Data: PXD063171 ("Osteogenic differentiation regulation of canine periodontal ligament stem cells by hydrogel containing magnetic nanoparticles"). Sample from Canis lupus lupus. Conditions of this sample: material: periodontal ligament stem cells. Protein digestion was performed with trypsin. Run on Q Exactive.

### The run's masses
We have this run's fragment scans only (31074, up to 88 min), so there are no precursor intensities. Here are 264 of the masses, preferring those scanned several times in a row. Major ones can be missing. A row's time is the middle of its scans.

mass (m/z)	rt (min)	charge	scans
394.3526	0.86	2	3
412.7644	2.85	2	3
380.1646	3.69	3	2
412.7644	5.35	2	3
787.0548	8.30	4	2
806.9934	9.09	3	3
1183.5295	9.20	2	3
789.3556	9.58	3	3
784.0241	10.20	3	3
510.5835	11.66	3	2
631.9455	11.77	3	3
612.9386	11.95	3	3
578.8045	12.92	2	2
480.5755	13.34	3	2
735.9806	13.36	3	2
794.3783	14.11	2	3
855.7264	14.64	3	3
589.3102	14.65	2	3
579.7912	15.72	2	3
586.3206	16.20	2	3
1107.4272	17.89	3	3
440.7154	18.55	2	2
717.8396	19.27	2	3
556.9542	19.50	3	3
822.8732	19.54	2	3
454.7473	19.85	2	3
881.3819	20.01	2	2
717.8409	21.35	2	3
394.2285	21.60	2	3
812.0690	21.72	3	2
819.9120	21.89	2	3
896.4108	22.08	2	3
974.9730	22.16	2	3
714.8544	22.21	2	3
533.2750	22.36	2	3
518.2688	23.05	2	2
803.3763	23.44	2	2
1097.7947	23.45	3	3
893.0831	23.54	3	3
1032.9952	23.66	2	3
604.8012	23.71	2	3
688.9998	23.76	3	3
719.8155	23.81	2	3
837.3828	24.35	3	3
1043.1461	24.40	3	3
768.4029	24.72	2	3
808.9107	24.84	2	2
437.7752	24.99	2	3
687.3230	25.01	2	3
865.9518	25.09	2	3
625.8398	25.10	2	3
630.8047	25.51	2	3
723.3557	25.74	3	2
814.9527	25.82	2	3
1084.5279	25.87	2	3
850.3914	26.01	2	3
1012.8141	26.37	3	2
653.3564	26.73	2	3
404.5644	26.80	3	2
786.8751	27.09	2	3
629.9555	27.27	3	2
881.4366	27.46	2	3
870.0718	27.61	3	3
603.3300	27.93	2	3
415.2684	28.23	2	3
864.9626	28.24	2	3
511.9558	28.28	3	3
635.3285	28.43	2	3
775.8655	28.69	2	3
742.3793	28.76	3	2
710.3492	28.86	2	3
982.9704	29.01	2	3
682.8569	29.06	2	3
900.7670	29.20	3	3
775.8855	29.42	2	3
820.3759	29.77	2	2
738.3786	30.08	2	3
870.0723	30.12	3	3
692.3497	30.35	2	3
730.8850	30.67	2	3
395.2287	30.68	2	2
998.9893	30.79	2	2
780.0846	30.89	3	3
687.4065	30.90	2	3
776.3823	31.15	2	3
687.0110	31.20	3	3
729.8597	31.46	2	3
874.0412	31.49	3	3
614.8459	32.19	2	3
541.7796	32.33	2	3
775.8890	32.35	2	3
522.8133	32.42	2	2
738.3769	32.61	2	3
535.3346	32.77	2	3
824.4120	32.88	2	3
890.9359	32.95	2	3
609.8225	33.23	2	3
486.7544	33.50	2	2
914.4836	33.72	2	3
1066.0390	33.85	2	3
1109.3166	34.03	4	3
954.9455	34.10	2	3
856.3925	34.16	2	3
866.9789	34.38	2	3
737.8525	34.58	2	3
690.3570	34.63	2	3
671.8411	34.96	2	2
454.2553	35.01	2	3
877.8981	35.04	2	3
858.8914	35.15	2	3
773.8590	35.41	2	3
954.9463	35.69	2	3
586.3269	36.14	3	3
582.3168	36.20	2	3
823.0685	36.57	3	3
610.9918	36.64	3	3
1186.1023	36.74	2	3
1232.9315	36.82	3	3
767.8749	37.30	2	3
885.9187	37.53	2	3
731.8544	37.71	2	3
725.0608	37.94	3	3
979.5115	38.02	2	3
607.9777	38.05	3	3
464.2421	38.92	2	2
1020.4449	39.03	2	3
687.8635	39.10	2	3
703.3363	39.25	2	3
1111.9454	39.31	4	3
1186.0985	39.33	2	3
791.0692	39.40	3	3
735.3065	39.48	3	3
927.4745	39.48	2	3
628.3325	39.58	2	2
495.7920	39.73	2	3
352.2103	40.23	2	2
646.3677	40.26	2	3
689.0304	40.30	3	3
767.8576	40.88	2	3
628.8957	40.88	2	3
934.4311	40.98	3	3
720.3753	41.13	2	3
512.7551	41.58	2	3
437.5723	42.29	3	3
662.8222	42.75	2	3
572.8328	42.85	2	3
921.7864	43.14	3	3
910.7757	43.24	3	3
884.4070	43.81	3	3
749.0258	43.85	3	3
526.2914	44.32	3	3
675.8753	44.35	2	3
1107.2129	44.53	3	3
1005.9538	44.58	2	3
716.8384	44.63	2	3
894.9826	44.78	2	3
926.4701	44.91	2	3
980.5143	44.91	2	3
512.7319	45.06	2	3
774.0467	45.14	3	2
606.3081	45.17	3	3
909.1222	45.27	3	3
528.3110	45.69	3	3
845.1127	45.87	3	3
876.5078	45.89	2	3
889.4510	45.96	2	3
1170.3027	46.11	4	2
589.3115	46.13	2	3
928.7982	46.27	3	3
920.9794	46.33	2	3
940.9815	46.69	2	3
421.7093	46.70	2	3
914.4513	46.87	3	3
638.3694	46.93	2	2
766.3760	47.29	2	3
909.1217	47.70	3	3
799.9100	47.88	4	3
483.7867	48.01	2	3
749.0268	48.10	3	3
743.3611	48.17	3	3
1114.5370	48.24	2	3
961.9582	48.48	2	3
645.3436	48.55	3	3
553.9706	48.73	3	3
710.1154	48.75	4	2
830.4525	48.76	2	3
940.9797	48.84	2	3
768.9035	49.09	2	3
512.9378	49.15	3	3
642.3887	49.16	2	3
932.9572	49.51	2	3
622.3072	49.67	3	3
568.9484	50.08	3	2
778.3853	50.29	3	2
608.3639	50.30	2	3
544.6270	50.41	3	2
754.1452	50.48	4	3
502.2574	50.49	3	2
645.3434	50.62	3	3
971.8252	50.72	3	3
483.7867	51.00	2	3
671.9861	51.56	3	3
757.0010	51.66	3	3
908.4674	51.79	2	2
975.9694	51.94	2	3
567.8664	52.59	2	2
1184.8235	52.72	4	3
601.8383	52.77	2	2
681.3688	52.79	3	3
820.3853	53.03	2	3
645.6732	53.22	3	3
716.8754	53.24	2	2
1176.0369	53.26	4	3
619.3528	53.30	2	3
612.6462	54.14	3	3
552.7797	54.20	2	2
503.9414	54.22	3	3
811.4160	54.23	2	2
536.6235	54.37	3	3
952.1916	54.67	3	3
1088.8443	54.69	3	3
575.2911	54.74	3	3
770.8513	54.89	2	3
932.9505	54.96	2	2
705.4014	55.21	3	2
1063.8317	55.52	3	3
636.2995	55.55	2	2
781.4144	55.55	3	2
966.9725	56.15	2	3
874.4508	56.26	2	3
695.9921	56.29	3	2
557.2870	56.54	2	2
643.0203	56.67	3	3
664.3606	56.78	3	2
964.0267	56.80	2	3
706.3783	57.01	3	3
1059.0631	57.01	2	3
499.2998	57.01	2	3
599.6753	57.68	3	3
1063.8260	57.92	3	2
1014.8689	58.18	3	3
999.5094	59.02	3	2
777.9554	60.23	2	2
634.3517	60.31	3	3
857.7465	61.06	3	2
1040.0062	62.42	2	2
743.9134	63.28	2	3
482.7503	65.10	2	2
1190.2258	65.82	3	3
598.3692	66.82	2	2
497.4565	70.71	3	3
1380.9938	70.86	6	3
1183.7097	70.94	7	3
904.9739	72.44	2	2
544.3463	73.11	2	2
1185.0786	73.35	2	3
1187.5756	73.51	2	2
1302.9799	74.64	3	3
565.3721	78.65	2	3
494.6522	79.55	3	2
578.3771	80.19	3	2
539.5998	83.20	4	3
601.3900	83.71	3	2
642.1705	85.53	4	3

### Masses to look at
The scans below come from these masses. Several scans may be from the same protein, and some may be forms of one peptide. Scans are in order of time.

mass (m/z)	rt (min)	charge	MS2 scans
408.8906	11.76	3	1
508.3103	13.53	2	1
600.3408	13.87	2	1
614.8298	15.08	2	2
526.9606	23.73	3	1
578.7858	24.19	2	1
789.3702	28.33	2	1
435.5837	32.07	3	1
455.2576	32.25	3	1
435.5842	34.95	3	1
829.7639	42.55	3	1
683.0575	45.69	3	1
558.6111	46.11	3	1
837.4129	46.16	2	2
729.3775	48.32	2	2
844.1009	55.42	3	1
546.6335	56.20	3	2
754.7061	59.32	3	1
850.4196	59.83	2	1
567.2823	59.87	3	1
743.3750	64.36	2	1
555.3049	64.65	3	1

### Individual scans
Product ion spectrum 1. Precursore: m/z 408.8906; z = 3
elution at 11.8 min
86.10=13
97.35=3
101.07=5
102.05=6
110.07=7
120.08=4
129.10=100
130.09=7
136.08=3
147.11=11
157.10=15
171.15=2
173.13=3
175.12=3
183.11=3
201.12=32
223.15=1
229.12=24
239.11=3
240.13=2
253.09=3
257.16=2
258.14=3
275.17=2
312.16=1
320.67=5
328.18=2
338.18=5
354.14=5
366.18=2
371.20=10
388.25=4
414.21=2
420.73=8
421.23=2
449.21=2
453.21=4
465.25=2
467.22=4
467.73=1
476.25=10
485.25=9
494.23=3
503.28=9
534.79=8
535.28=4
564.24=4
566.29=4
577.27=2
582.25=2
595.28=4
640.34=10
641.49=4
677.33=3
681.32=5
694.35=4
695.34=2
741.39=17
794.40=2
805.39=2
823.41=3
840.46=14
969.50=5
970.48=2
Interpretation: GVVEVTHDLQK (99%)
Protein: Serpin H1 (SERPINH1, A0A8P0TLV9)
Fragment ions: 86.10 -> imm(L/I), 101.07 -> imm(Q), 102.05 -> imm(E), 110.07 -> imm(H), 129.10 -> a2, 130.09 -> y1-NH3, 147.11 -> y1, 157.10 -> b2, 173.13 -> internal VT-CO, 183.11 -> internal VT-H2O, 201.12 -> internal VT, 229.12 -> internal VE, 239.11 -> internal TH, 253.09 -> internal HD, 257.16 -> y2-H2O, 258.14 -> y2-NH3, 275.17 -> y2, 312.16 -> y5-NH3 2+, 320.67 -> y5 2+, 328.18 -> internal VVE, 338.18 -> internal VTH, 354.14 -> internal THD, 366.18 -> internal HDL, 371.20 -> y6 2+, 388.25 -> y3, 420.73 -> y7 2+, 453.21 -> internal VTHD, 467.22 -> internal EVTH, 476.25 -> y8-H2O 2+, 485.25 -> y8 2+, 494.23 -> internal HDLQ, 503.28 -> y4, 534.79 -> y9 2+, 640.34 -> y5, 741.39 -> y6, 840.46 -> y7, 969.50 -> y8

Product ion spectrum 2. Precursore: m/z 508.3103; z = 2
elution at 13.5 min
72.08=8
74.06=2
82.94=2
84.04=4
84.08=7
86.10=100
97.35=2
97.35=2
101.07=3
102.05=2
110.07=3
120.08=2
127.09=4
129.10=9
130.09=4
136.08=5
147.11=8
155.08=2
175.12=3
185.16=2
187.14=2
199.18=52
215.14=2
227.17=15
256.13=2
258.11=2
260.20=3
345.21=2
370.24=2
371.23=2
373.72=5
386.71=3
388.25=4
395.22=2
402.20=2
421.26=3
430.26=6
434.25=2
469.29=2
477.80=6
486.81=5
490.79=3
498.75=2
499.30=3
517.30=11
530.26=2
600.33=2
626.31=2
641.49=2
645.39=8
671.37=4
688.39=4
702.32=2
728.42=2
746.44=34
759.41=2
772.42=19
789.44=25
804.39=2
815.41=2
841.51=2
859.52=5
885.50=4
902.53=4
Interpretation: LLTK(carb)EQLK (60%) or (carb)-LLTKEQLK (30%)
Protein: Serpin H1 (SERPINH1, A0A8P0TLV9)
Fragment ions, taking the likeliest candidate: 74.06 -> imm(T), 84.04 -> imm(E-H2O), 84.08 -> imm(K-NH3), 86.10 -> imm(L/I), 101.07 -> imm(Q), 102.05 -> imm(E), 129.10 -> y1-H2O, 130.09 -> y1-NH3, 147.11 -> y1, 187.14 -> internal LT-CO, 199.18 -> a2, 215.14 -> internal LT, 227.17 -> b2, 258.11 -> internal EQ, 260.20 -> y2, 370.24 -> y3-H2O, 371.23 -> y3-NH3, 386.71 -> y6-NH3 2+, 388.25 -> y3, 395.22 -> y6 2+, 402.20 -> internal TK(carb)E, 517.30 -> y4, 530.26 -> internal TK(carb)EQ, 671.37 -> y5-NH3, 688.39 -> y5, 772.42 -> y6-NH3, 789.44 -> y6, 885.50 -> y7-NH3, 902.53 -> y7

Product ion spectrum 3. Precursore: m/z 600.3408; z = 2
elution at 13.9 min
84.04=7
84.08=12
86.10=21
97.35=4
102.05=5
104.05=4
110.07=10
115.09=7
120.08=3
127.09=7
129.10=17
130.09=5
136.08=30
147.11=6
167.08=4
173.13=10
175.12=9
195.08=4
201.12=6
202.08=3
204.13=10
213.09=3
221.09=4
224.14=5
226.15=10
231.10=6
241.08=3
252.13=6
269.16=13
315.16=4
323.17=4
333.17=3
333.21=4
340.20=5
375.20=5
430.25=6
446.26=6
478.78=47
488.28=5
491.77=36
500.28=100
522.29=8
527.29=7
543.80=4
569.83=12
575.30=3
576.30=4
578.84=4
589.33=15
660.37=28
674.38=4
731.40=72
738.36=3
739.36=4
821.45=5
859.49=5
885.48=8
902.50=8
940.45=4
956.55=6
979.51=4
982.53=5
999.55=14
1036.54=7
Interpretation: LSPK(carb)AATLAER (70%)
Protein: Serpin H1 (SERPINH1, A0A8P0TLV9), if the peptide is right
Fragment ions: 84.04 -> imm(E-H2O), 86.10 -> imm(L/I), 102.05 -> imm(E), 173.13 -> a2, 175.12 -> y1, 201.12 -> b2, 269.16 -> internal PK(carb), 340.20 -> internal PK(carb)A, 375.20 -> y3, 488.28 -> y4, 491.77 -> y9-NH3 2+, 500.28 -> y9 2+, 543.80 -> y10 2+, 589.33 -> y5, 660.37 -> y6, 731.40 -> y7, 885.48 -> y8-NH3, 902.50 -> y8, 982.53 -> y9-NH3, 999.55 -> y9

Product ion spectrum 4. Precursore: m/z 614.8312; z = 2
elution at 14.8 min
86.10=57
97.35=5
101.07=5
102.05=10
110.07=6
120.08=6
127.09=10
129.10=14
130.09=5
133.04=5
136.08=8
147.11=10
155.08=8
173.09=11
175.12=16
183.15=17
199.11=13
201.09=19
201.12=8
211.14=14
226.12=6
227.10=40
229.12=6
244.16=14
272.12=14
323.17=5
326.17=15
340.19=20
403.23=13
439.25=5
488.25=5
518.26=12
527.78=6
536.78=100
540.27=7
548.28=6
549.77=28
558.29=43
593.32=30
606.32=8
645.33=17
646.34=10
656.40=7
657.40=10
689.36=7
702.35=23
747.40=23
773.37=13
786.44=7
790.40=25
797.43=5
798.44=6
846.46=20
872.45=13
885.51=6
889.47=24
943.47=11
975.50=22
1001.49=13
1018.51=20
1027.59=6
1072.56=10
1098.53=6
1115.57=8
Interpretation: LPEVTK(carb)DVER (90%)
Protein: Serpin H1 (SERPINH1, A0A8P0TLV9)
Fragment ions: 86.10 -> imm(L/I), 102.05 -> imm(E), 175.12 -> y1, 183.15 -> a2, 211.14 -> b2, 326.17 -> internal PEV, 340.19 -> b3, 403.23 -> y3, 439.25 -> b4, 518.26 -> y4, 527.78 -> b9 2+, 549.77 -> y9-NH3 2+, 558.29 -> y9 2+, 606.32 -> precursor-NH3 2+, 689.36 -> y5, 773.37 -> y6-NH3, 790.40 -> y6, 872.45 -> y7-NH3, 889.47 -> y7, 1001.49 -> y8-NH3, 1018.51 -> y8, 1098.53 -> y9-NH3, 1115.57 -> y9

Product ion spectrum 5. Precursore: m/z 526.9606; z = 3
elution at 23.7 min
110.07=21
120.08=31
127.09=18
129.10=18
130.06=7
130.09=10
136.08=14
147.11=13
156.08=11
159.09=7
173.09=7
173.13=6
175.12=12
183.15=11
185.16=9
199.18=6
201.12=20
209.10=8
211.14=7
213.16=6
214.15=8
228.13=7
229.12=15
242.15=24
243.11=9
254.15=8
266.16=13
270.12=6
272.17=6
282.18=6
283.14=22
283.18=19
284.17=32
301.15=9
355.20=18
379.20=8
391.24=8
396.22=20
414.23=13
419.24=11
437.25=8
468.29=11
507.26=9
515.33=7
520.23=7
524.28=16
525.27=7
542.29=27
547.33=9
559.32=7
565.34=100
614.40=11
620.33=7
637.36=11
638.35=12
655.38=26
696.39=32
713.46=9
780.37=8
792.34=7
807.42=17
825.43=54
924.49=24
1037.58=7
Interpretation: (carb)-EKLQIVEMPLAHK (85%) or EK(carb)LQIVEMPLAHK (5%)
Protein: Serpin H1 (SERPINH1, A0A8P0TLV9)
Fragment ions, taking the likeliest candidate: 110.07 -> imm(H), 129.10 -> y1-H2O, 130.09 -> y1-NH3, 147.11 -> y1, 183.15 -> internal PL-CO, 185.16 -> internal IV-CO, 201.12 -> internal VE-CO, 209.10 -> internal AH, 211.14 -> internal PL, 213.16 -> internal IV, 214.15 -> internal LQ-CO, 229.12 -> internal VE, 242.15 -> internal LQ, 266.16 -> y2-H2O, 282.18 -> internal PLA, 283.14 -> b2-H2O, 283.18 -> y5 2+, 284.17 -> y2, 301.15 -> b2, 355.20 -> y3, 396.22 -> b3-H2O, 414.23 -> b3, 419.24 -> internal PLAH, 468.29 -> y4, 524.28 -> b4-H2O, 525.27 -> b4-NH3, 542.29 -> b4, 565.34 -> y5, 637.36 -> b5-H2O, 638.35 -> b5-NH3, 655.38 -> b5, 696.39 -> y6, 807.42 -> y7-H2O, 825.43 -> y7, 924.49 -> y8, 1037.58 -> y9

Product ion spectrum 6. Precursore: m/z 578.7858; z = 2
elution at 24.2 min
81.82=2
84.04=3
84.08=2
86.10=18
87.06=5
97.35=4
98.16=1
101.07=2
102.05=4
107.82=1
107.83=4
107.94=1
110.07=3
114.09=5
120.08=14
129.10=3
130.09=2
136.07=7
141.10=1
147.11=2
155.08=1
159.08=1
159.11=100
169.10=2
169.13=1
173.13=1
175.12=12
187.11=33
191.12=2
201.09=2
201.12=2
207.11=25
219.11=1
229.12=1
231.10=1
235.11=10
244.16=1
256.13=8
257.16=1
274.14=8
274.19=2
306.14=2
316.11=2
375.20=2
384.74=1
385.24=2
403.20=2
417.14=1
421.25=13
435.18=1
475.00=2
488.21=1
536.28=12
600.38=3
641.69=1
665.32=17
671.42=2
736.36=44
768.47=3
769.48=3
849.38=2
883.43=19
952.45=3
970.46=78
Interpretation: SVSFAEDFVR (99%)
Protein: Serpin H1 (SERPINH1, A0A8P0TLV9)
Fragment ions: 84.04 -> imm(E-H2O), 102.05 -> imm(E), 120.08 -> imm(F), 159.11 -> a2, 169.10 -> b2-H2O, 175.12 -> y1, 187.11 -> b2, 191.12 -> internal FA-CO, 201.09 -> internal AE, 207.11 -> internal SF-CO, 219.11 -> internal FA, 235.11 -> internal SF, 256.13 -> b3-H2O, 257.16 -> y2-NH3, 274.14 -> b3, 274.19 -> y2, 306.14 -> internal SFA, 316.11 -> internal AED, 403.20 -> b4-H2O, 421.25 -> y3, 435.18 -> internal SFAE, 536.28 -> y4, 665.32 -> y5, 736.36 -> y6, 883.43 -> y7, 952.45 -> y8-H2O, 970.46 -> y8

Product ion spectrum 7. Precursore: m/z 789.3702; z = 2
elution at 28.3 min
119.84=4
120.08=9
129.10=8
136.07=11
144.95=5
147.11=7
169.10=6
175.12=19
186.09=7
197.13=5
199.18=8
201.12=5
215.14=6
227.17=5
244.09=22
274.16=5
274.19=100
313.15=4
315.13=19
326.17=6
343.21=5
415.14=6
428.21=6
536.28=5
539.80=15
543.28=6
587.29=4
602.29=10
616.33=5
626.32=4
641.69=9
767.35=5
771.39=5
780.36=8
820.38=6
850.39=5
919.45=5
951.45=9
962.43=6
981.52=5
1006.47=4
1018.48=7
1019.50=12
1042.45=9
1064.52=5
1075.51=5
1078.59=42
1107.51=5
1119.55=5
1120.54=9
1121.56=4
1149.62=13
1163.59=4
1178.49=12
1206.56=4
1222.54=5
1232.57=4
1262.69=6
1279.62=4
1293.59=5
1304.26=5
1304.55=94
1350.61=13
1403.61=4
Interpretation: C(pyrocam)RDVLTGQEFDVR (70%)
Protein: Glycerol-3-phosphate dehydrogenase, mitochondrial (GPD2, A0A8C0YXP4), if the peptide is right
Fragment ions: 120.08 -> imm(F), 175.12 -> y1, 186.09 -> internal GQ, 197.13 -> internal LT-H2O, 215.14 -> internal LT, 274.19 -> y2, 315.13 -> internal GQE, 415.14 -> b3, 536.28 -> y4, 767.35 -> b7-H2O, 780.36 -> precursor-H2O 2+, 850.39 -> y7, 951.45 -> y8, 1042.45 -> b9, 1064.52 -> y9, 1163.59 -> y10, 1304.55 -> b11, 1403.61 -> b12

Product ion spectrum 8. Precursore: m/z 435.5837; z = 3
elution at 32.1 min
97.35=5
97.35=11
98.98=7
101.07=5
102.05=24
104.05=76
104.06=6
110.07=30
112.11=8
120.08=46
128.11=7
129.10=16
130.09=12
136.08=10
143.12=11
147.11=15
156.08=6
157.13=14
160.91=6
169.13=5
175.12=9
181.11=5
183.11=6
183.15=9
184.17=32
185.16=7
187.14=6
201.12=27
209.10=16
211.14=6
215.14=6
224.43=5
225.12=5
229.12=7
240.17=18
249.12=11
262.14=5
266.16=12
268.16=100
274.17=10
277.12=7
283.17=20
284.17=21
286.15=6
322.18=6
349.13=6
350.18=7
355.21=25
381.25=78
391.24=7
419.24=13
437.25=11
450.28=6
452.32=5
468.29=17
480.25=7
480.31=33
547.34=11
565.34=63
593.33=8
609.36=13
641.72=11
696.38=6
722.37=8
Against scan 5, this peptide measures about 274.13 Da lighter. Recurring here: scan 5's y1, y2, y3, y4, y5, y5 2+ and y6. Moved by the same mass: scan 5's b4 to 268.16 (b2 here), b5 to 381.25 (b3 here).
Interpretation: (+26)-LQIVEMPLAHK (90%)
Protein: Serpin H1 (SERPINH1, A0A8P0TLV9)
Fragment ions: 101.07 -> imm(Q), 102.05 -> imm(E), 104.05 -> imm(M), 110.07 -> imm(H), 112.11 -> a1, 129.10 -> y1-H2O, 130.09 -> y1-NH3, 147.11 -> y1, 181.11 -> internal AH-CO, 183.15 -> internal PL-CO, 201.12 -> internal VE-CO, 209.10 -> internal AH, 211.14 -> internal PL, 229.12 -> internal VE, 240.17 -> a2, 266.16 -> y2-H2O, 268.16 -> b2, 283.17 -> y5 2+, 284.17 -> y2, 322.18 -> internal LAH, 355.21 -> y3, 381.25 -> b3, 419.24 -> internal PLAH, 450.28 -> y4-H2O, 452.32 -> a4, 468.29 -> y4, 480.31 -> b4, 565.34 -> y5, 609.36 -> b5, 696.38 -> y6

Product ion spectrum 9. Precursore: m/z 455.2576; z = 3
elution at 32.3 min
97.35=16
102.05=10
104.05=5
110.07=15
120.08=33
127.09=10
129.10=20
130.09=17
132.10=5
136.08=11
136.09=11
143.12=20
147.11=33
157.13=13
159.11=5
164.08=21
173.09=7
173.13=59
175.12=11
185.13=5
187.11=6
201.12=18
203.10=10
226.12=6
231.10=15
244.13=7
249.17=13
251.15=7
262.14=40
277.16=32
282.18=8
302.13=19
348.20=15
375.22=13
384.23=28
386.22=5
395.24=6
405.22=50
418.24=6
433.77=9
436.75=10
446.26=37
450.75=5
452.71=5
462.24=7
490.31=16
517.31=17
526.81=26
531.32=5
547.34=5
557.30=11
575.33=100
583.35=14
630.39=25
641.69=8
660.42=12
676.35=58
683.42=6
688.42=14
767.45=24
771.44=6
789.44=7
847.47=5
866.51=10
Interpretation: (+26)-HLAGLGLTEAIDK (90%)
Protein: Serpin H1 (SERPINH1, A0A8P0TLV9)
Fragment ions: 102.05 -> imm(E), 110.07 -> imm(H), 129.10 -> y1-H2O, 130.09 -> y1-NH3, 136.09 -> a1, 147.11 -> y1, 157.13 -> internal LA-CO, 164.08 -> b1, 185.13 -> internal LA, 203.10 -> internal TE-CO, 231.10 -> internal TE, 244.13 -> y2-H2O, 249.17 -> a2, 262.14 -> y2, 277.16 -> b2, 302.13 -> internal TEA, 348.20 -> b3, 375.22 -> y3, 386.22 -> y7-H2O 2+, 395.24 -> b8 2+, 405.22 -> b4, 446.26 -> y4, 450.75 -> b9-H2O 2+, 547.34 -> a6, 557.30 -> y5-H2O, 575.33 -> b6, 660.42 -> a7, 676.35 -> y6, 688.42 -> b7, 789.44 -> y7

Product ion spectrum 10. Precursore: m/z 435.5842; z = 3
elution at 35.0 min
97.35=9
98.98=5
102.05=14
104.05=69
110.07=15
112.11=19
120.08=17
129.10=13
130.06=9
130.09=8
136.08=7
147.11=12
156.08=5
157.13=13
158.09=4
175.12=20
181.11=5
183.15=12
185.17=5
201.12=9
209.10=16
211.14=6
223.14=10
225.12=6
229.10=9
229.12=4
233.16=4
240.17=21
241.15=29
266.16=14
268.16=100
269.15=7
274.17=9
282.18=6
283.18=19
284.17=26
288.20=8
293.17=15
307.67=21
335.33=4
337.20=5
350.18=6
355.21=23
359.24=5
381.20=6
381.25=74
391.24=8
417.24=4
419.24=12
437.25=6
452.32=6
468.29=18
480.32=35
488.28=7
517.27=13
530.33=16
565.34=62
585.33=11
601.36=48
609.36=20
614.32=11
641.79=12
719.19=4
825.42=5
The same precursor as scan 8, but 3 min later. The peaks in common include that scan's b4, b5, y1, y2, y3, y4, y5 and y5 2+.
Interpretation: (+26)-LQIVEMPLAHK (90%)
Protein: Serpin H1 (SERPINH1, A0A8P0TLV9)
Fragment ions: 102.05 -> imm(E), 104.05 -> imm(M), 110.07 -> imm(H), 112.11 -> a1, 129.10 -> y1-H2O, 130.09 -> y1-NH3, 147.11 -> y1, 181.11 -> internal AH-CO, 183.15 -> internal PL-CO, 201.12 -> internal VE-CO, 209.10 -> internal AH, 211.14 -> internal PL, 229.10 -> internal MP, 229.12 -> internal VE, 240.17 -> a2, 266.16 -> y2-H2O, 268.16 -> b2, 282.18 -> internal PLA, 283.18 -> y5 2+, 284.17 -> y2, 337.20 -> y3-H2O, 355.21 -> y3, 381.25 -> b3, 419.24 -> internal PLAH, 452.32 -> a4, 468.29 -> y4, 480.32 -> b4, 565.34 -> y5, 609.36 -> b5, 825.42 -> y7

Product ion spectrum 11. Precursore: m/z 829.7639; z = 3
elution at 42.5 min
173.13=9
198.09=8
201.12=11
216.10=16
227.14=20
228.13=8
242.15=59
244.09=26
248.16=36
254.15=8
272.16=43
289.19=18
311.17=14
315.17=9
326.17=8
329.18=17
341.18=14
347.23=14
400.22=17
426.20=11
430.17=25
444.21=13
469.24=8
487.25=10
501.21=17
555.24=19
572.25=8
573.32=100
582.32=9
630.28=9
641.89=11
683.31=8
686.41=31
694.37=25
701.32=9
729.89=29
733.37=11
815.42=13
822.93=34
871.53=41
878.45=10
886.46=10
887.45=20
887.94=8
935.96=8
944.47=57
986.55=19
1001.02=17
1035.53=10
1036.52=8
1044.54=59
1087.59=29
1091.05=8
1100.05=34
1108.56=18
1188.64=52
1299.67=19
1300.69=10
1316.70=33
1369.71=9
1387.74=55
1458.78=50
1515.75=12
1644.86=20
Interpretation: SALQSINEWAAQTTDGKLPEVTK (99%)
Protein: Serpin H1 (SERPINH1, A0A8P0TLV9)
Fragment ions: 173.13 -> internal SI-CO, 198.09 -> internal QS-H2O, 201.12 -> internal SI, 216.10 -> internal QS, 228.13 -> internal IN, 242.15 -> internal LQ, 244.09 -> internal NE, 248.16 -> y2, 254.15 -> b3-H2O, 272.16 -> b3, 311.17 -> internal LQS-H2O, 315.17 -> internal SIN, 326.17 -> internal PEV, 329.18 -> internal LQS, 347.23 -> y3, 400.22 -> b4, 430.17 -> internal NEW, 444.21 -> internal SINE, 469.24 -> b5-H2O, 487.25 -> b5, 501.21 -> internal NEWA, 573.32 -> y5, 582.32 -> b6-H2O, 686.41 -> y6, 694.37 -> y13 2+, 729.89 -> y14 2+, 822.93 -> y15 2+, 871.53 -> y8, 878.45 -> y16-H2O 2+, 887.45 -> y16 2+, 935.96 -> y17-NH3 2+, 944.47 -> y17 2+, 986.55 -> y9, 1001.02 -> y18 2+, 1035.53 -> y19-H2O 2+, 1044.54 -> y19 2+, 1087.59 -> y10, 1100.05 -> y20-NH3 2+, 1108.56 -> y20 2+, 1188.64 -> y11, 1299.67 -> y12-NH3, 1316.70 -> y12, 1369.71 -> y13-H2O, 1387.74 -> y13, 1458.78 -> y14, 1644.86 -> y15

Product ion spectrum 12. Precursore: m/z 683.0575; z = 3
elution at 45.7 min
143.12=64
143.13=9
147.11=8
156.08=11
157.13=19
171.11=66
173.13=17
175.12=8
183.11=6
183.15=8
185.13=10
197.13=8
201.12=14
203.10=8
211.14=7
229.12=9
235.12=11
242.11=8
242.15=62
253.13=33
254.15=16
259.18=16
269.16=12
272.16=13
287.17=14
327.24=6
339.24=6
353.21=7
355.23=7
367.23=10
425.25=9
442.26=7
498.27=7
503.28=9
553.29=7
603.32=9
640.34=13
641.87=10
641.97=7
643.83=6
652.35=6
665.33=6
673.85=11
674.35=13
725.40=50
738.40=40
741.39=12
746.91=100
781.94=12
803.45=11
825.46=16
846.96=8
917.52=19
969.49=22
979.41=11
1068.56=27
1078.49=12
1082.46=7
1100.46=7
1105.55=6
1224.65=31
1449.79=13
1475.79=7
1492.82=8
Compared with scan 1, the neutral mass is about 822.50 Da heavier. The peaks in common include scan 1's y1, y4, y5, y6 and y8.
Interpretation: AVAISLPK(carb)GVVEVTHDLQK (85%)
Protein: Serpin H1 (SERPINH1, A0A8P0TLV9)
Fragment ions: 143.12 -> a2, 147.11 -> y1, 157.13 -> internal AI-CO, 171.11 -> b2, 173.13 -> internal IS-CO, 183.11 -> internal IS-H2O, 183.15 -> internal LP-CO, 185.13 -> internal AI, 201.12 -> internal IS, 211.14 -> internal LP, 229.12 -> internal VE, 242.15 -> b3, 254.15 -> internal AIS-H2O, 269.16 -> internal PK(carb), 272.16 -> internal AIS, 327.24 -> a4, 355.23 -> b4, 425.25 -> internal PK(carb)GV, 442.26 -> b5, 503.28 -> y4, 640.34 -> y5, 738.40 -> y13-NH3 2+, 741.39 -> y6, 746.91 -> y13 2+, 803.45 -> y14 2+, 846.96 -> y15 2+, 969.49 -> y8, 1068.56 -> y9, 1224.65 -> y11, 1475.79 -> y13-NH3

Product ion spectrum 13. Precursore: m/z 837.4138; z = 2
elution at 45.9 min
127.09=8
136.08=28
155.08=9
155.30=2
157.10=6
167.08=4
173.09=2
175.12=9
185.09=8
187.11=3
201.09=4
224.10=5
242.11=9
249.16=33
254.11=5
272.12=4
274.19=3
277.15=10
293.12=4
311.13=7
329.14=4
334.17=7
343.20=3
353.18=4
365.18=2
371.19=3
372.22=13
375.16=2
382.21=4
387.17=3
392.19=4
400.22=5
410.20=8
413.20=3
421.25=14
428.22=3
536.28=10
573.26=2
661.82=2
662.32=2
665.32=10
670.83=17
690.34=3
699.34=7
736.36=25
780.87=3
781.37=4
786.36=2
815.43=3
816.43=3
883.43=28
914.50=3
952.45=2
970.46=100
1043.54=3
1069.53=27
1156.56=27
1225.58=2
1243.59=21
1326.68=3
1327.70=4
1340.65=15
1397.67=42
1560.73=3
Relative to scan 6, this peptide measures about 517.26 Da heavier. The peaks in common include scan 6's y1, y2, y3, y4, y5, y6, y7 and y8.
Interpretation: LYGPSSVSFAEDFVR (99%)
Protein: Serpin H1 (SERPINH1, A0A8P0TLV9)
Fragment ions: 127.09 -> internal GP-CO, 136.08 -> imm(Y), 155.08 -> internal GP, 157.10 -> internal PS-CO, 167.08 -> internal PS-H2O, 173.09 -> internal AE-CO, 175.12 -> y1, 185.09 -> internal PS, 187.11 -> internal SV, 201.09 -> internal AE, 224.10 -> internal GPS-H2O, 242.11 -> internal GPS, 249.16 -> a2, 254.11 -> internal PSS-H2O, 272.12 -> internal PSS, 274.19 -> y2, 277.15 -> b2, 329.14 -> internal GPSS, 334.17 -> b3, 371.19 -> internal PSSV, 421.25 -> y3, 536.28 -> y4, 661.82 -> y12-H2O 2+, 662.32 -> y12-H2O 2+ isotope, 665.32 -> y5, 670.83 -> y12 2+, 690.34 -> y13-H2O 2+, 699.34 -> y13 2+, 736.36 -> y6, 780.87 -> y14 2+, 781.37 -> y14 2+ isotope, 883.43 -> y7, 952.45 -> y8-H2O, 970.46 -> y8, 1069.53 -> y9, 1156.56 -> y10, 1225.58 -> y11-H2O, 1243.59 -> y11, 1340.65 -> y12, 1397.67 -> y13, 1560.73 -> y14

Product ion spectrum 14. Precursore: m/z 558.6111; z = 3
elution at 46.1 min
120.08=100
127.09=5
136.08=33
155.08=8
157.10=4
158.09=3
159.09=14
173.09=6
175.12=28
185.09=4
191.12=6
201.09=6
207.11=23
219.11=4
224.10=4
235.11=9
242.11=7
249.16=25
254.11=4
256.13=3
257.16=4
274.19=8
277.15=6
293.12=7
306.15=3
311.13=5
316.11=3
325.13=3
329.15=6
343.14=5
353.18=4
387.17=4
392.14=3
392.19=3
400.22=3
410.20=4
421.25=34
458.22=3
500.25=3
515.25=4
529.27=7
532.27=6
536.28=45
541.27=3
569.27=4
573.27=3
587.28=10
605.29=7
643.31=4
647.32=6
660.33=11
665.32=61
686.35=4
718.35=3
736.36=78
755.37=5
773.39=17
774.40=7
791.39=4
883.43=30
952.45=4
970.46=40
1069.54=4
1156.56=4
Same neutral mass as scan 13, in a different charge state and at about the same time. The peaks in common include scan 13's y3, y4, y5, y6, y7, y8, y9 and y10.
Interpretation: LYGPSSVSFAEDFVR (99%)
Protein: Serpin H1 (SERPINH1, A0A8P0TLV9)
Fragment ions: 120.08 -> imm(F), 127.09 -> internal GP-CO, 136.08 -> imm(Y), 155.08 -> internal GP, 157.10 -> internal PS-CO, 158.09 -> y1-NH3, 173.09 -> internal AE-CO, 175.12 -> y1, 185.09 -> internal PS, 191.12 -> internal FA-CO, 201.09 -> internal AE, 207.11 -> internal SF-CO, 219.11 -> internal FA, 224.10 -> internal GPS-H2O, 235.11 -> internal SF, 242.11 -> internal GPS, 249.16 -> a2, 257.16 -> y2-NH3, 274.19 -> y2, 277.15 -> b2, 306.15 -> internal SFA, 316.11 -> internal AED, 329.15 -> internal GPSS, 392.14 -> internal EDF, 421.25 -> y3, 458.22 -> internal PSSVS, 500.25 -> b5-H2O, 536.28 -> y4, 587.28 -> b6-H2O, 605.29 -> b6, 647.32 -> y5-H2O, 665.32 -> y5, 686.35 -> b7-H2O, 718.35 -> y6-H2O, 736.36 -> y6, 791.39 -> b8, 883.43 -> y7, 952.45 -> y8-H2O, 970.46 -> y8, 1069.54 -> y9, 1156.56 -> y10

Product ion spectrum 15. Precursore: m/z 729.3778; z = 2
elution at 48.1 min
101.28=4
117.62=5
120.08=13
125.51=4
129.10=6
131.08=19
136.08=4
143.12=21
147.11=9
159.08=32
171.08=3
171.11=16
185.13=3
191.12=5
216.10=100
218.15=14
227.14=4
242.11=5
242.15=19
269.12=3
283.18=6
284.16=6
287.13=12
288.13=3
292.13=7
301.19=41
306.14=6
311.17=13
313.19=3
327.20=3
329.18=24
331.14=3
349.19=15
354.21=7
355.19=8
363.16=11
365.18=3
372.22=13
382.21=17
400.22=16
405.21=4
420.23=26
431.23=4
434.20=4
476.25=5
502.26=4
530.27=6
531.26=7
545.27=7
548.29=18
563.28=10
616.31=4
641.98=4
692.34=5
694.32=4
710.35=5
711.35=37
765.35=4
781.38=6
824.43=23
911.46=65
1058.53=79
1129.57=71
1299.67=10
Interpretation: SAGLAFSLYQAMAK (99%)
Protein: Serpin H1 (SERPINH1, A0A8P0TLV9)
Fragment ions: 120.08 -> imm(F), 129.10 -> y1-H2O, 131.08 -> a2, 136.08 -> imm(Y), 143.12 -> internal GL-CO, 147.11 -> y1, 159.08 -> b2, 171.11 -> internal GL, 185.13 -> internal LA, 216.10 -> b3, 218.15 -> y2, 242.15 -> internal AGL, 288.13 -> internal AFS-H2O, 292.13 -> internal YQ, 301.19 -> a4, 306.14 -> internal AFS, 311.17 -> b4-H2O, 313.19 -> internal AGLA, 329.18 -> b4, 331.14 -> internal QAM, 349.19 -> y3, 363.16 -> internal YQA, 372.22 -> a5, 382.21 -> b5-H2O, 400.22 -> b5, 405.21 -> internal LYQ, 420.23 -> y4, 476.25 -> internal LYQA, 531.26 -> y5-NH3, 548.29 -> y5, 616.31 -> b7-H2O, 694.32 -> y6-NH3, 711.35 -> y6, 824.43 -> y7, 911.46 -> y8, 1058.53 -> y9, 1129.57 -> y10, 1299.67 -> y12

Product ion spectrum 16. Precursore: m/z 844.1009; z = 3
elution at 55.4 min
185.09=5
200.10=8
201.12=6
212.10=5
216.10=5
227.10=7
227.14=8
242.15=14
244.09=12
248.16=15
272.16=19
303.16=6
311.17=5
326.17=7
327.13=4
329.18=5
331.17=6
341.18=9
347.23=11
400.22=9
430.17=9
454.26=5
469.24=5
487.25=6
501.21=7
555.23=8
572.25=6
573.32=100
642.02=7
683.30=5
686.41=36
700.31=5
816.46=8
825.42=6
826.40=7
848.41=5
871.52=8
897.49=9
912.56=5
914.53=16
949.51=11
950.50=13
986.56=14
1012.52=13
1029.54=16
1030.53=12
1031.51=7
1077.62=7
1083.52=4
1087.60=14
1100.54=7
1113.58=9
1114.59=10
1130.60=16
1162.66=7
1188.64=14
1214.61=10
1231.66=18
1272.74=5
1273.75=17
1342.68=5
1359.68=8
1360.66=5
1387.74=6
Compared with scan 11, this peptide measures about 43.01 Da heavier. The peaks in common include scan 11's b3, b4, b5, y2, y3, y5 and y6. Shifted by that mass: that scan's y8 to 914.53, y9 to 1029.54, y10 to 1130.60, y11 to 1231.66.
Interpretation: SALQSINEWAAQTTDGK(carb)LPEVTK (90%)
Protein: Serpin H1 (SERPINH1, A0A8P0TLV9)
Fragment ions: 200.10 -> internal AQ, 201.12 -> internal SI, 216.10 -> internal QS, 227.10 -> internal PE, 242.15 -> internal LQ, 244.09 -> internal NE, 248.16 -> y2, 272.16 -> b3, 311.17 -> internal LQS-H2O, 326.17 -> internal PEV, 329.18 -> internal LQS, 347.23 -> y3, 400.22 -> b4, 430.17 -> internal NEW, 469.24 -> b5-H2O, 487.25 -> b5, 501.21 -> internal NEWA, 573.32 -> y5, 686.41 -> y6, 825.42 -> b8-H2O, 826.40 -> b8-NH3, 897.49 -> y8-NH3, 914.53 -> y8, 1012.52 -> y9-NH3, 1029.54 -> y9, 1083.52 -> b10-NH3, 1100.54 -> b10, 1113.58 -> y10-NH3, 1130.60 -> y10, 1214.61 -> y11-NH3, 1231.66 -> y11, 1342.68 -> y12-NH3

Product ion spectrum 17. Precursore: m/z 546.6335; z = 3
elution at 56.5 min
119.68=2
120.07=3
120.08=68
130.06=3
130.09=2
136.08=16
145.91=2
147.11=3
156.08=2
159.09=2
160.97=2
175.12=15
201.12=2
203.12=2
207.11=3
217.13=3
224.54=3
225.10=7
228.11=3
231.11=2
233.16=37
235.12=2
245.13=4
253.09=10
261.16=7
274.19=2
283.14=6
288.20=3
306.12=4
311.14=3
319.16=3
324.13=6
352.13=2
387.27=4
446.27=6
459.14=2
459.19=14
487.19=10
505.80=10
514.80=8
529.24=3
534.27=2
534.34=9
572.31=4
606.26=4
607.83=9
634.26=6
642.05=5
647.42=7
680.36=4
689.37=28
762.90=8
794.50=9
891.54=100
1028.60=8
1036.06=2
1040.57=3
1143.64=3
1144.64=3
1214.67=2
Interpretation: LFYADHPFIFLVR (99%)
Protein: Serpin H1 (SERPINH1, A0A8P0TLV9)
Fragment ions: 120.08 -> imm(F), 136.08 -> imm(Y), 175.12 -> y1, 217.13 -> internal PF-CO, 225.10 -> internal DH-CO, 233.16 -> a2, 245.13 -> internal PF, 253.09 -> internal DH, 261.16 -> b2, 274.19 -> y2, 283.14 -> internal FY-CO, 311.14 -> internal FY, 324.13 -> internal ADH, 387.27 -> y3, 446.27 -> y7 2+, 487.19 -> internal YADH, 514.80 -> y8 2+, 534.34 -> y4, 572.31 -> y9 2+, 607.83 -> y10 2+, 647.42 -> y5, 680.36 -> y11-H2O 2+, 689.37 -> y11 2+, 762.90 -> y12 2+, 794.50 -> y6, 891.54 -> y7, 1028.60 -> y8, 1143.64 -> y9, 1144.64 -> y9 isotope, 1214.67 -> y10

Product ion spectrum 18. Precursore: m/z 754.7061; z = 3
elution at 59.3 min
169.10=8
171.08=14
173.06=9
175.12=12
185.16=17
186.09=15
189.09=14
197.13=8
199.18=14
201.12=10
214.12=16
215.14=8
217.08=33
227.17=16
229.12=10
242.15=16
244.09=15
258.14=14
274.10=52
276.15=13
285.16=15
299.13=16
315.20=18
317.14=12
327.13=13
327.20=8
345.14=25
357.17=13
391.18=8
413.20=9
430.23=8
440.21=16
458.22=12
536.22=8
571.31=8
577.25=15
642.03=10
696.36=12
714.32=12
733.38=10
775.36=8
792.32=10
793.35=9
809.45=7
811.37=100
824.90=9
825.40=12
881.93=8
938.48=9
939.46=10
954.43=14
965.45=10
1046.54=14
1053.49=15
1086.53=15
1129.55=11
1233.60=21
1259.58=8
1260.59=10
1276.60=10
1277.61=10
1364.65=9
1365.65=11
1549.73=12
Interpretation: no reliable match

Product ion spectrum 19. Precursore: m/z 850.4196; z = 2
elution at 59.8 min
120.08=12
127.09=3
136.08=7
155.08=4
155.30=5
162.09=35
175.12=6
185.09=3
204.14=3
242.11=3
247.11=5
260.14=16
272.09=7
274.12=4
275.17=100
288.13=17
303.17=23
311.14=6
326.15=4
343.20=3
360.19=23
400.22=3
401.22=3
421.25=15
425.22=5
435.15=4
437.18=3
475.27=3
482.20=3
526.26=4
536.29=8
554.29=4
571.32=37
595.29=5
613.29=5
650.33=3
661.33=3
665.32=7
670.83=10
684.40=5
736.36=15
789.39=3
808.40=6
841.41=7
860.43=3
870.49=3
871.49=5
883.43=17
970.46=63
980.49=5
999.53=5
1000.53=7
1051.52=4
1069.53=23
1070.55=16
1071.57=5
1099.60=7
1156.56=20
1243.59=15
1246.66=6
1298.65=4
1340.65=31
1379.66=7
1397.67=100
Compared with scan 13, this peptide measures about 26.01 Da heavier. Recurring here: that scan's y7, y8, y9, y10, y11, y12, y12 2+ and y13. Shifted by that mass: scan 13's b2 to 303.17, b3 to 360.19.
Interpretation: (+26)-LYGPSSVSFAEDFVR (65%)
Protein: Serpin H1 (SERPINH1, A0A8P0TLV9), if the peptide is right
Fragment ions: 120.08 -> imm(F), 127.09 -> internal GP-CO, 136.08 -> imm(Y), 155.08 -> internal GP, 175.12 -> y1, 185.09 -> internal PS, 242.11 -> internal GPS, 275.17 -> a2, 303.17 -> b2, 360.19 -> b3, 421.25 -> y3, 526.26 -> b5-H2O, 536.29 -> y4, 613.29 -> b6-H2O, 665.32 -> y5, 670.83 -> y12 2+, 736.36 -> y6, 841.41 -> precursor-H2O 2+, 883.43 -> y7, 970.46 -> y8, 1051.52 -> y9-H2O, 1069.53 -> y9, 1156.56 -> y10, 1243.59 -> y11, 1340.65 -> y12, 1379.66 -> y13-H2O, 1397.67 -> y13

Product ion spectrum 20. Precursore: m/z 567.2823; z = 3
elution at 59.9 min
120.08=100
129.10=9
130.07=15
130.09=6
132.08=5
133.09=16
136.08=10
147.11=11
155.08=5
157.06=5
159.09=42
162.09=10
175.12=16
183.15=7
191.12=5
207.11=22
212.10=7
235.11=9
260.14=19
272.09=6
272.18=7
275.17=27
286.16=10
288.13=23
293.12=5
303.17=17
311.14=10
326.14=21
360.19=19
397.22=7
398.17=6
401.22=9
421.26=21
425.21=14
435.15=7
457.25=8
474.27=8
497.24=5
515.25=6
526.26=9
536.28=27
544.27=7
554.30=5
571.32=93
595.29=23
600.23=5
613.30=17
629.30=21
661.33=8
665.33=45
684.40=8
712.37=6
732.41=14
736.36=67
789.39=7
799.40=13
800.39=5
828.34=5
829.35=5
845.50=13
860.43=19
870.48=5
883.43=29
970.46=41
Relative to scan 13, the neutral mass is about 26.01 Da heavier. Shared peaks include that scan's y1, y3, y4, y5, y6, y7 and y8. Moved by the same mass: that scan's b2 to 303.17, b3 to 360.19.
Interpretation: (+26)-LYGPSSVSFAEDFVR (85%)
Protein: Serpin H1 (SERPINH1, A0A8P0TLV9)
Fragment ions: 120.08 -> imm(F), 136.08 -> imm(Y), 155.08 -> internal GP, 175.12 -> y1, 207.11 -> internal SF-CO, 235.11 -> internal SF, 275.17 -> a2, 303.17 -> b2, 360.19 -> b3, 421.26 -> y3, 457.25 -> b4, 526.26 -> b5-H2O, 536.28 -> y4, 544.27 -> b5, 613.30 -> b6-H2O, 665.33 -> y5, 712.37 -> b7-H2O, 736.36 -> y6, 799.40 -> b8-H2O, 883.43 -> y7, 970.46 -> y8

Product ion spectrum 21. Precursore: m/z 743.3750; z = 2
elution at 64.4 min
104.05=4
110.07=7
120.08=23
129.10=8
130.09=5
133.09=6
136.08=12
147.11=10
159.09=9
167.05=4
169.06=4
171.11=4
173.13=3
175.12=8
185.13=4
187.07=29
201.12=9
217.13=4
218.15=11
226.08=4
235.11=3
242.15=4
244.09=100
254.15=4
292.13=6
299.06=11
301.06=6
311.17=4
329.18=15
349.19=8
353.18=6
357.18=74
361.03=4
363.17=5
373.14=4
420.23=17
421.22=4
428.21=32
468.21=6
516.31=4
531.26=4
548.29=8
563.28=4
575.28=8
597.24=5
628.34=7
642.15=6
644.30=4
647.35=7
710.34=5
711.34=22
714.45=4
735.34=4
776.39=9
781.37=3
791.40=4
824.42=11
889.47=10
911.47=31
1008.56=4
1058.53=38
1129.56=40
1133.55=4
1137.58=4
Against scan 15, this peptide measures about 27.99 Da heavier. Recurring here: that scan's y3, y4, y5, y6, y7, y8, y9 and y10. Moved by the same mass: scan 15's b2 to 187.07, b3 to 244.09, b4 to 357.18, b5 to 428.21.
Interpretation: (fo)-SAGLAFSLYQAMAK (90%)
Protein: Serpin H1 (SERPINH1, A0A8P0TLV9)
Fragment ions: 104.05 -> imm(M), 120.08 -> imm(F), 129.10 -> y1-H2O, 130.09 -> y1-NH3, 136.08 -> imm(Y), 147.11 -> y1, 169.06 -> b2-H2O, 171.11 -> internal GL, 185.13 -> internal LA, 187.07 -> b2, 201.12 -> y2-NH3, 218.15 -> y2, 226.08 -> b3-H2O, 235.11 -> internal FS, 242.15 -> internal AGL, 244.09 -> b3, 292.13 -> internal YQ, 329.18 -> a4, 349.19 -> y3, 357.18 -> b4, 363.17 -> internal YQA, 420.23 -> y4, 428.21 -> b5, 531.26 -> y5-NH3, 548.29 -> y5, 575.28 -> b6, 644.30 -> b7-H2O, 711.34 -> y6, 824.42 -> y7, 911.47 -> y8, 1058.53 -> y9, 1129.56 -> y10

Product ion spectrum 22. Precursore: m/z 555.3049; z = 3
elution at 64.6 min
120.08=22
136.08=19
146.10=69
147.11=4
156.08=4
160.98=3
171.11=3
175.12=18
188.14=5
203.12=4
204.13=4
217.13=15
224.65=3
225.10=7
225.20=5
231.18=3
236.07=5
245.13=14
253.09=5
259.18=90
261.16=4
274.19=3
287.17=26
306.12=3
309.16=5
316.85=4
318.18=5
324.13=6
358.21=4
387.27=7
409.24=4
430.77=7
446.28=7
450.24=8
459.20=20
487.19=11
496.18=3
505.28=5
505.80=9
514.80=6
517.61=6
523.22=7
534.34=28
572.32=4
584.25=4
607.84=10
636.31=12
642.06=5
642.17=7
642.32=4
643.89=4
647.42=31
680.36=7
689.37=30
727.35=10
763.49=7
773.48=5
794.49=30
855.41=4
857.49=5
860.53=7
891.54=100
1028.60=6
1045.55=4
Compared with scan 17, the neutral mass is about 26.01 Da heavier. Recurring here: that scan's y6, y7, y7 2+, y8, y8 2+, y9 2+, y10 2+ and y11 2+. Moved by the same mass: that scan's b2 to 287.17.
Interpretation: (+26)-LFYADHPFIFLVR (85%)
Protein: Serpin H1 (SERPINH1, A0A8P0TLV9)
Fragment ions: 120.08 -> imm(F), 136.08 -> imm(Y), 175.12 -> y1, 217.13 -> internal PF-CO, 225.10 -> internal DH-CO, 245.13 -> internal PF, 253.09 -> internal DH, 259.18 -> a2, 261.16 -> internal FI, 274.19 -> y2, 287.17 -> b2, 324.13 -> internal ADH, 358.21 -> internal PFI, 387.27 -> y3, 446.28 -> y7 2+, 450.24 -> b3, 487.19 -> internal YADH, 505.28 -> internal PFIF, 514.80 -> y8 2+, 534.34 -> y4, 572.32 -> y9 2+, 607.84 -> y10 2+, 636.31 -> b5, 647.42 -> y5, 680.36 -> y11-H2O 2+, 689.37 -> y11 2+, 794.49 -> y6, 891.54 -> y7, 1028.60 -> y8

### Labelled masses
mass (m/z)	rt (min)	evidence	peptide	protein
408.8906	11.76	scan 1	GVVEVTHDLQK	SERPINH1
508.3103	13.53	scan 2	LLTK(carb)EQLK (site uncertain)	SERPINH1
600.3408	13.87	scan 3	LSPK(carb)AATLAER (uncertain)	SERPINH1, if the peptide is right
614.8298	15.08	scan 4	LPEVTK(carb)DVER	SERPINH1
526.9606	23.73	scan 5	(carb)-EKLQIVEMPLAHK (site uncertain)	SERPINH1
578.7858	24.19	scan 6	SVSFAEDFVR	SERPINH1
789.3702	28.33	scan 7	C(pyrocam)RDVLTGQEFDVR (uncertain)	GPD2, if the peptide is right
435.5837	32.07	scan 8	(+26)-LQIVEMPLAHK	SERPINH1
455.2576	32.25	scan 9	(+26)-HLAGLGLTEAIDK	SERPINH1
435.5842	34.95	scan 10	(+26)-LQIVEMPLAHK	SERPINH1
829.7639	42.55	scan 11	SALQSINEWAAQTTDGKLPEVTK	SERPINH1
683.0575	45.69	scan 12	AVAISLPK(carb)GVVEVTHDLQK	SERPINH1
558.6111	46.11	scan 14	LYGPSSVSFAEDFVR	SERPINH1
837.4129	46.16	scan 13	LYGPSSVSFAEDFVR	SERPINH1
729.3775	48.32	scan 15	SAGLAFSLYQAMAK	SERPINH1
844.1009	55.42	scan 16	SALQSINEWAAQTTDGK(carb)LPEVTK	SERPINH1
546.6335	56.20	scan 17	LFYADHPFIFLVR	SERPINH1
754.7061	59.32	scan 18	unknown	-
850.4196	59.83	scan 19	(+26)-LYGPSSVSFAEDFVR (uncertain)	SERPINH1, if the peptide is right
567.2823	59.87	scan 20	(+26)-LYGPSSVSFAEDFVR	SERPINH1
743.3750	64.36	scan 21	(fo)-SAGLAFSLYQAMAK	SERPINH1
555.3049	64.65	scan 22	(+26)-LFYADHPFIFLVR	SERPINH1

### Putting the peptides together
- Scans 1, 2, 4, 5, 6, 8, 9, 10, 11, 12, 13, 14, 15, 16, 17, 20, 21 and 22: 12 peptides of Serpin H1 (SERPINH1, A0A8P0TLV9). These scans cover residues 113-126, 200-214, 234-260, 317-329, 350-357, 367-398 and 447-459 of its 484 residues. Scans 3 and 19 may belong here too.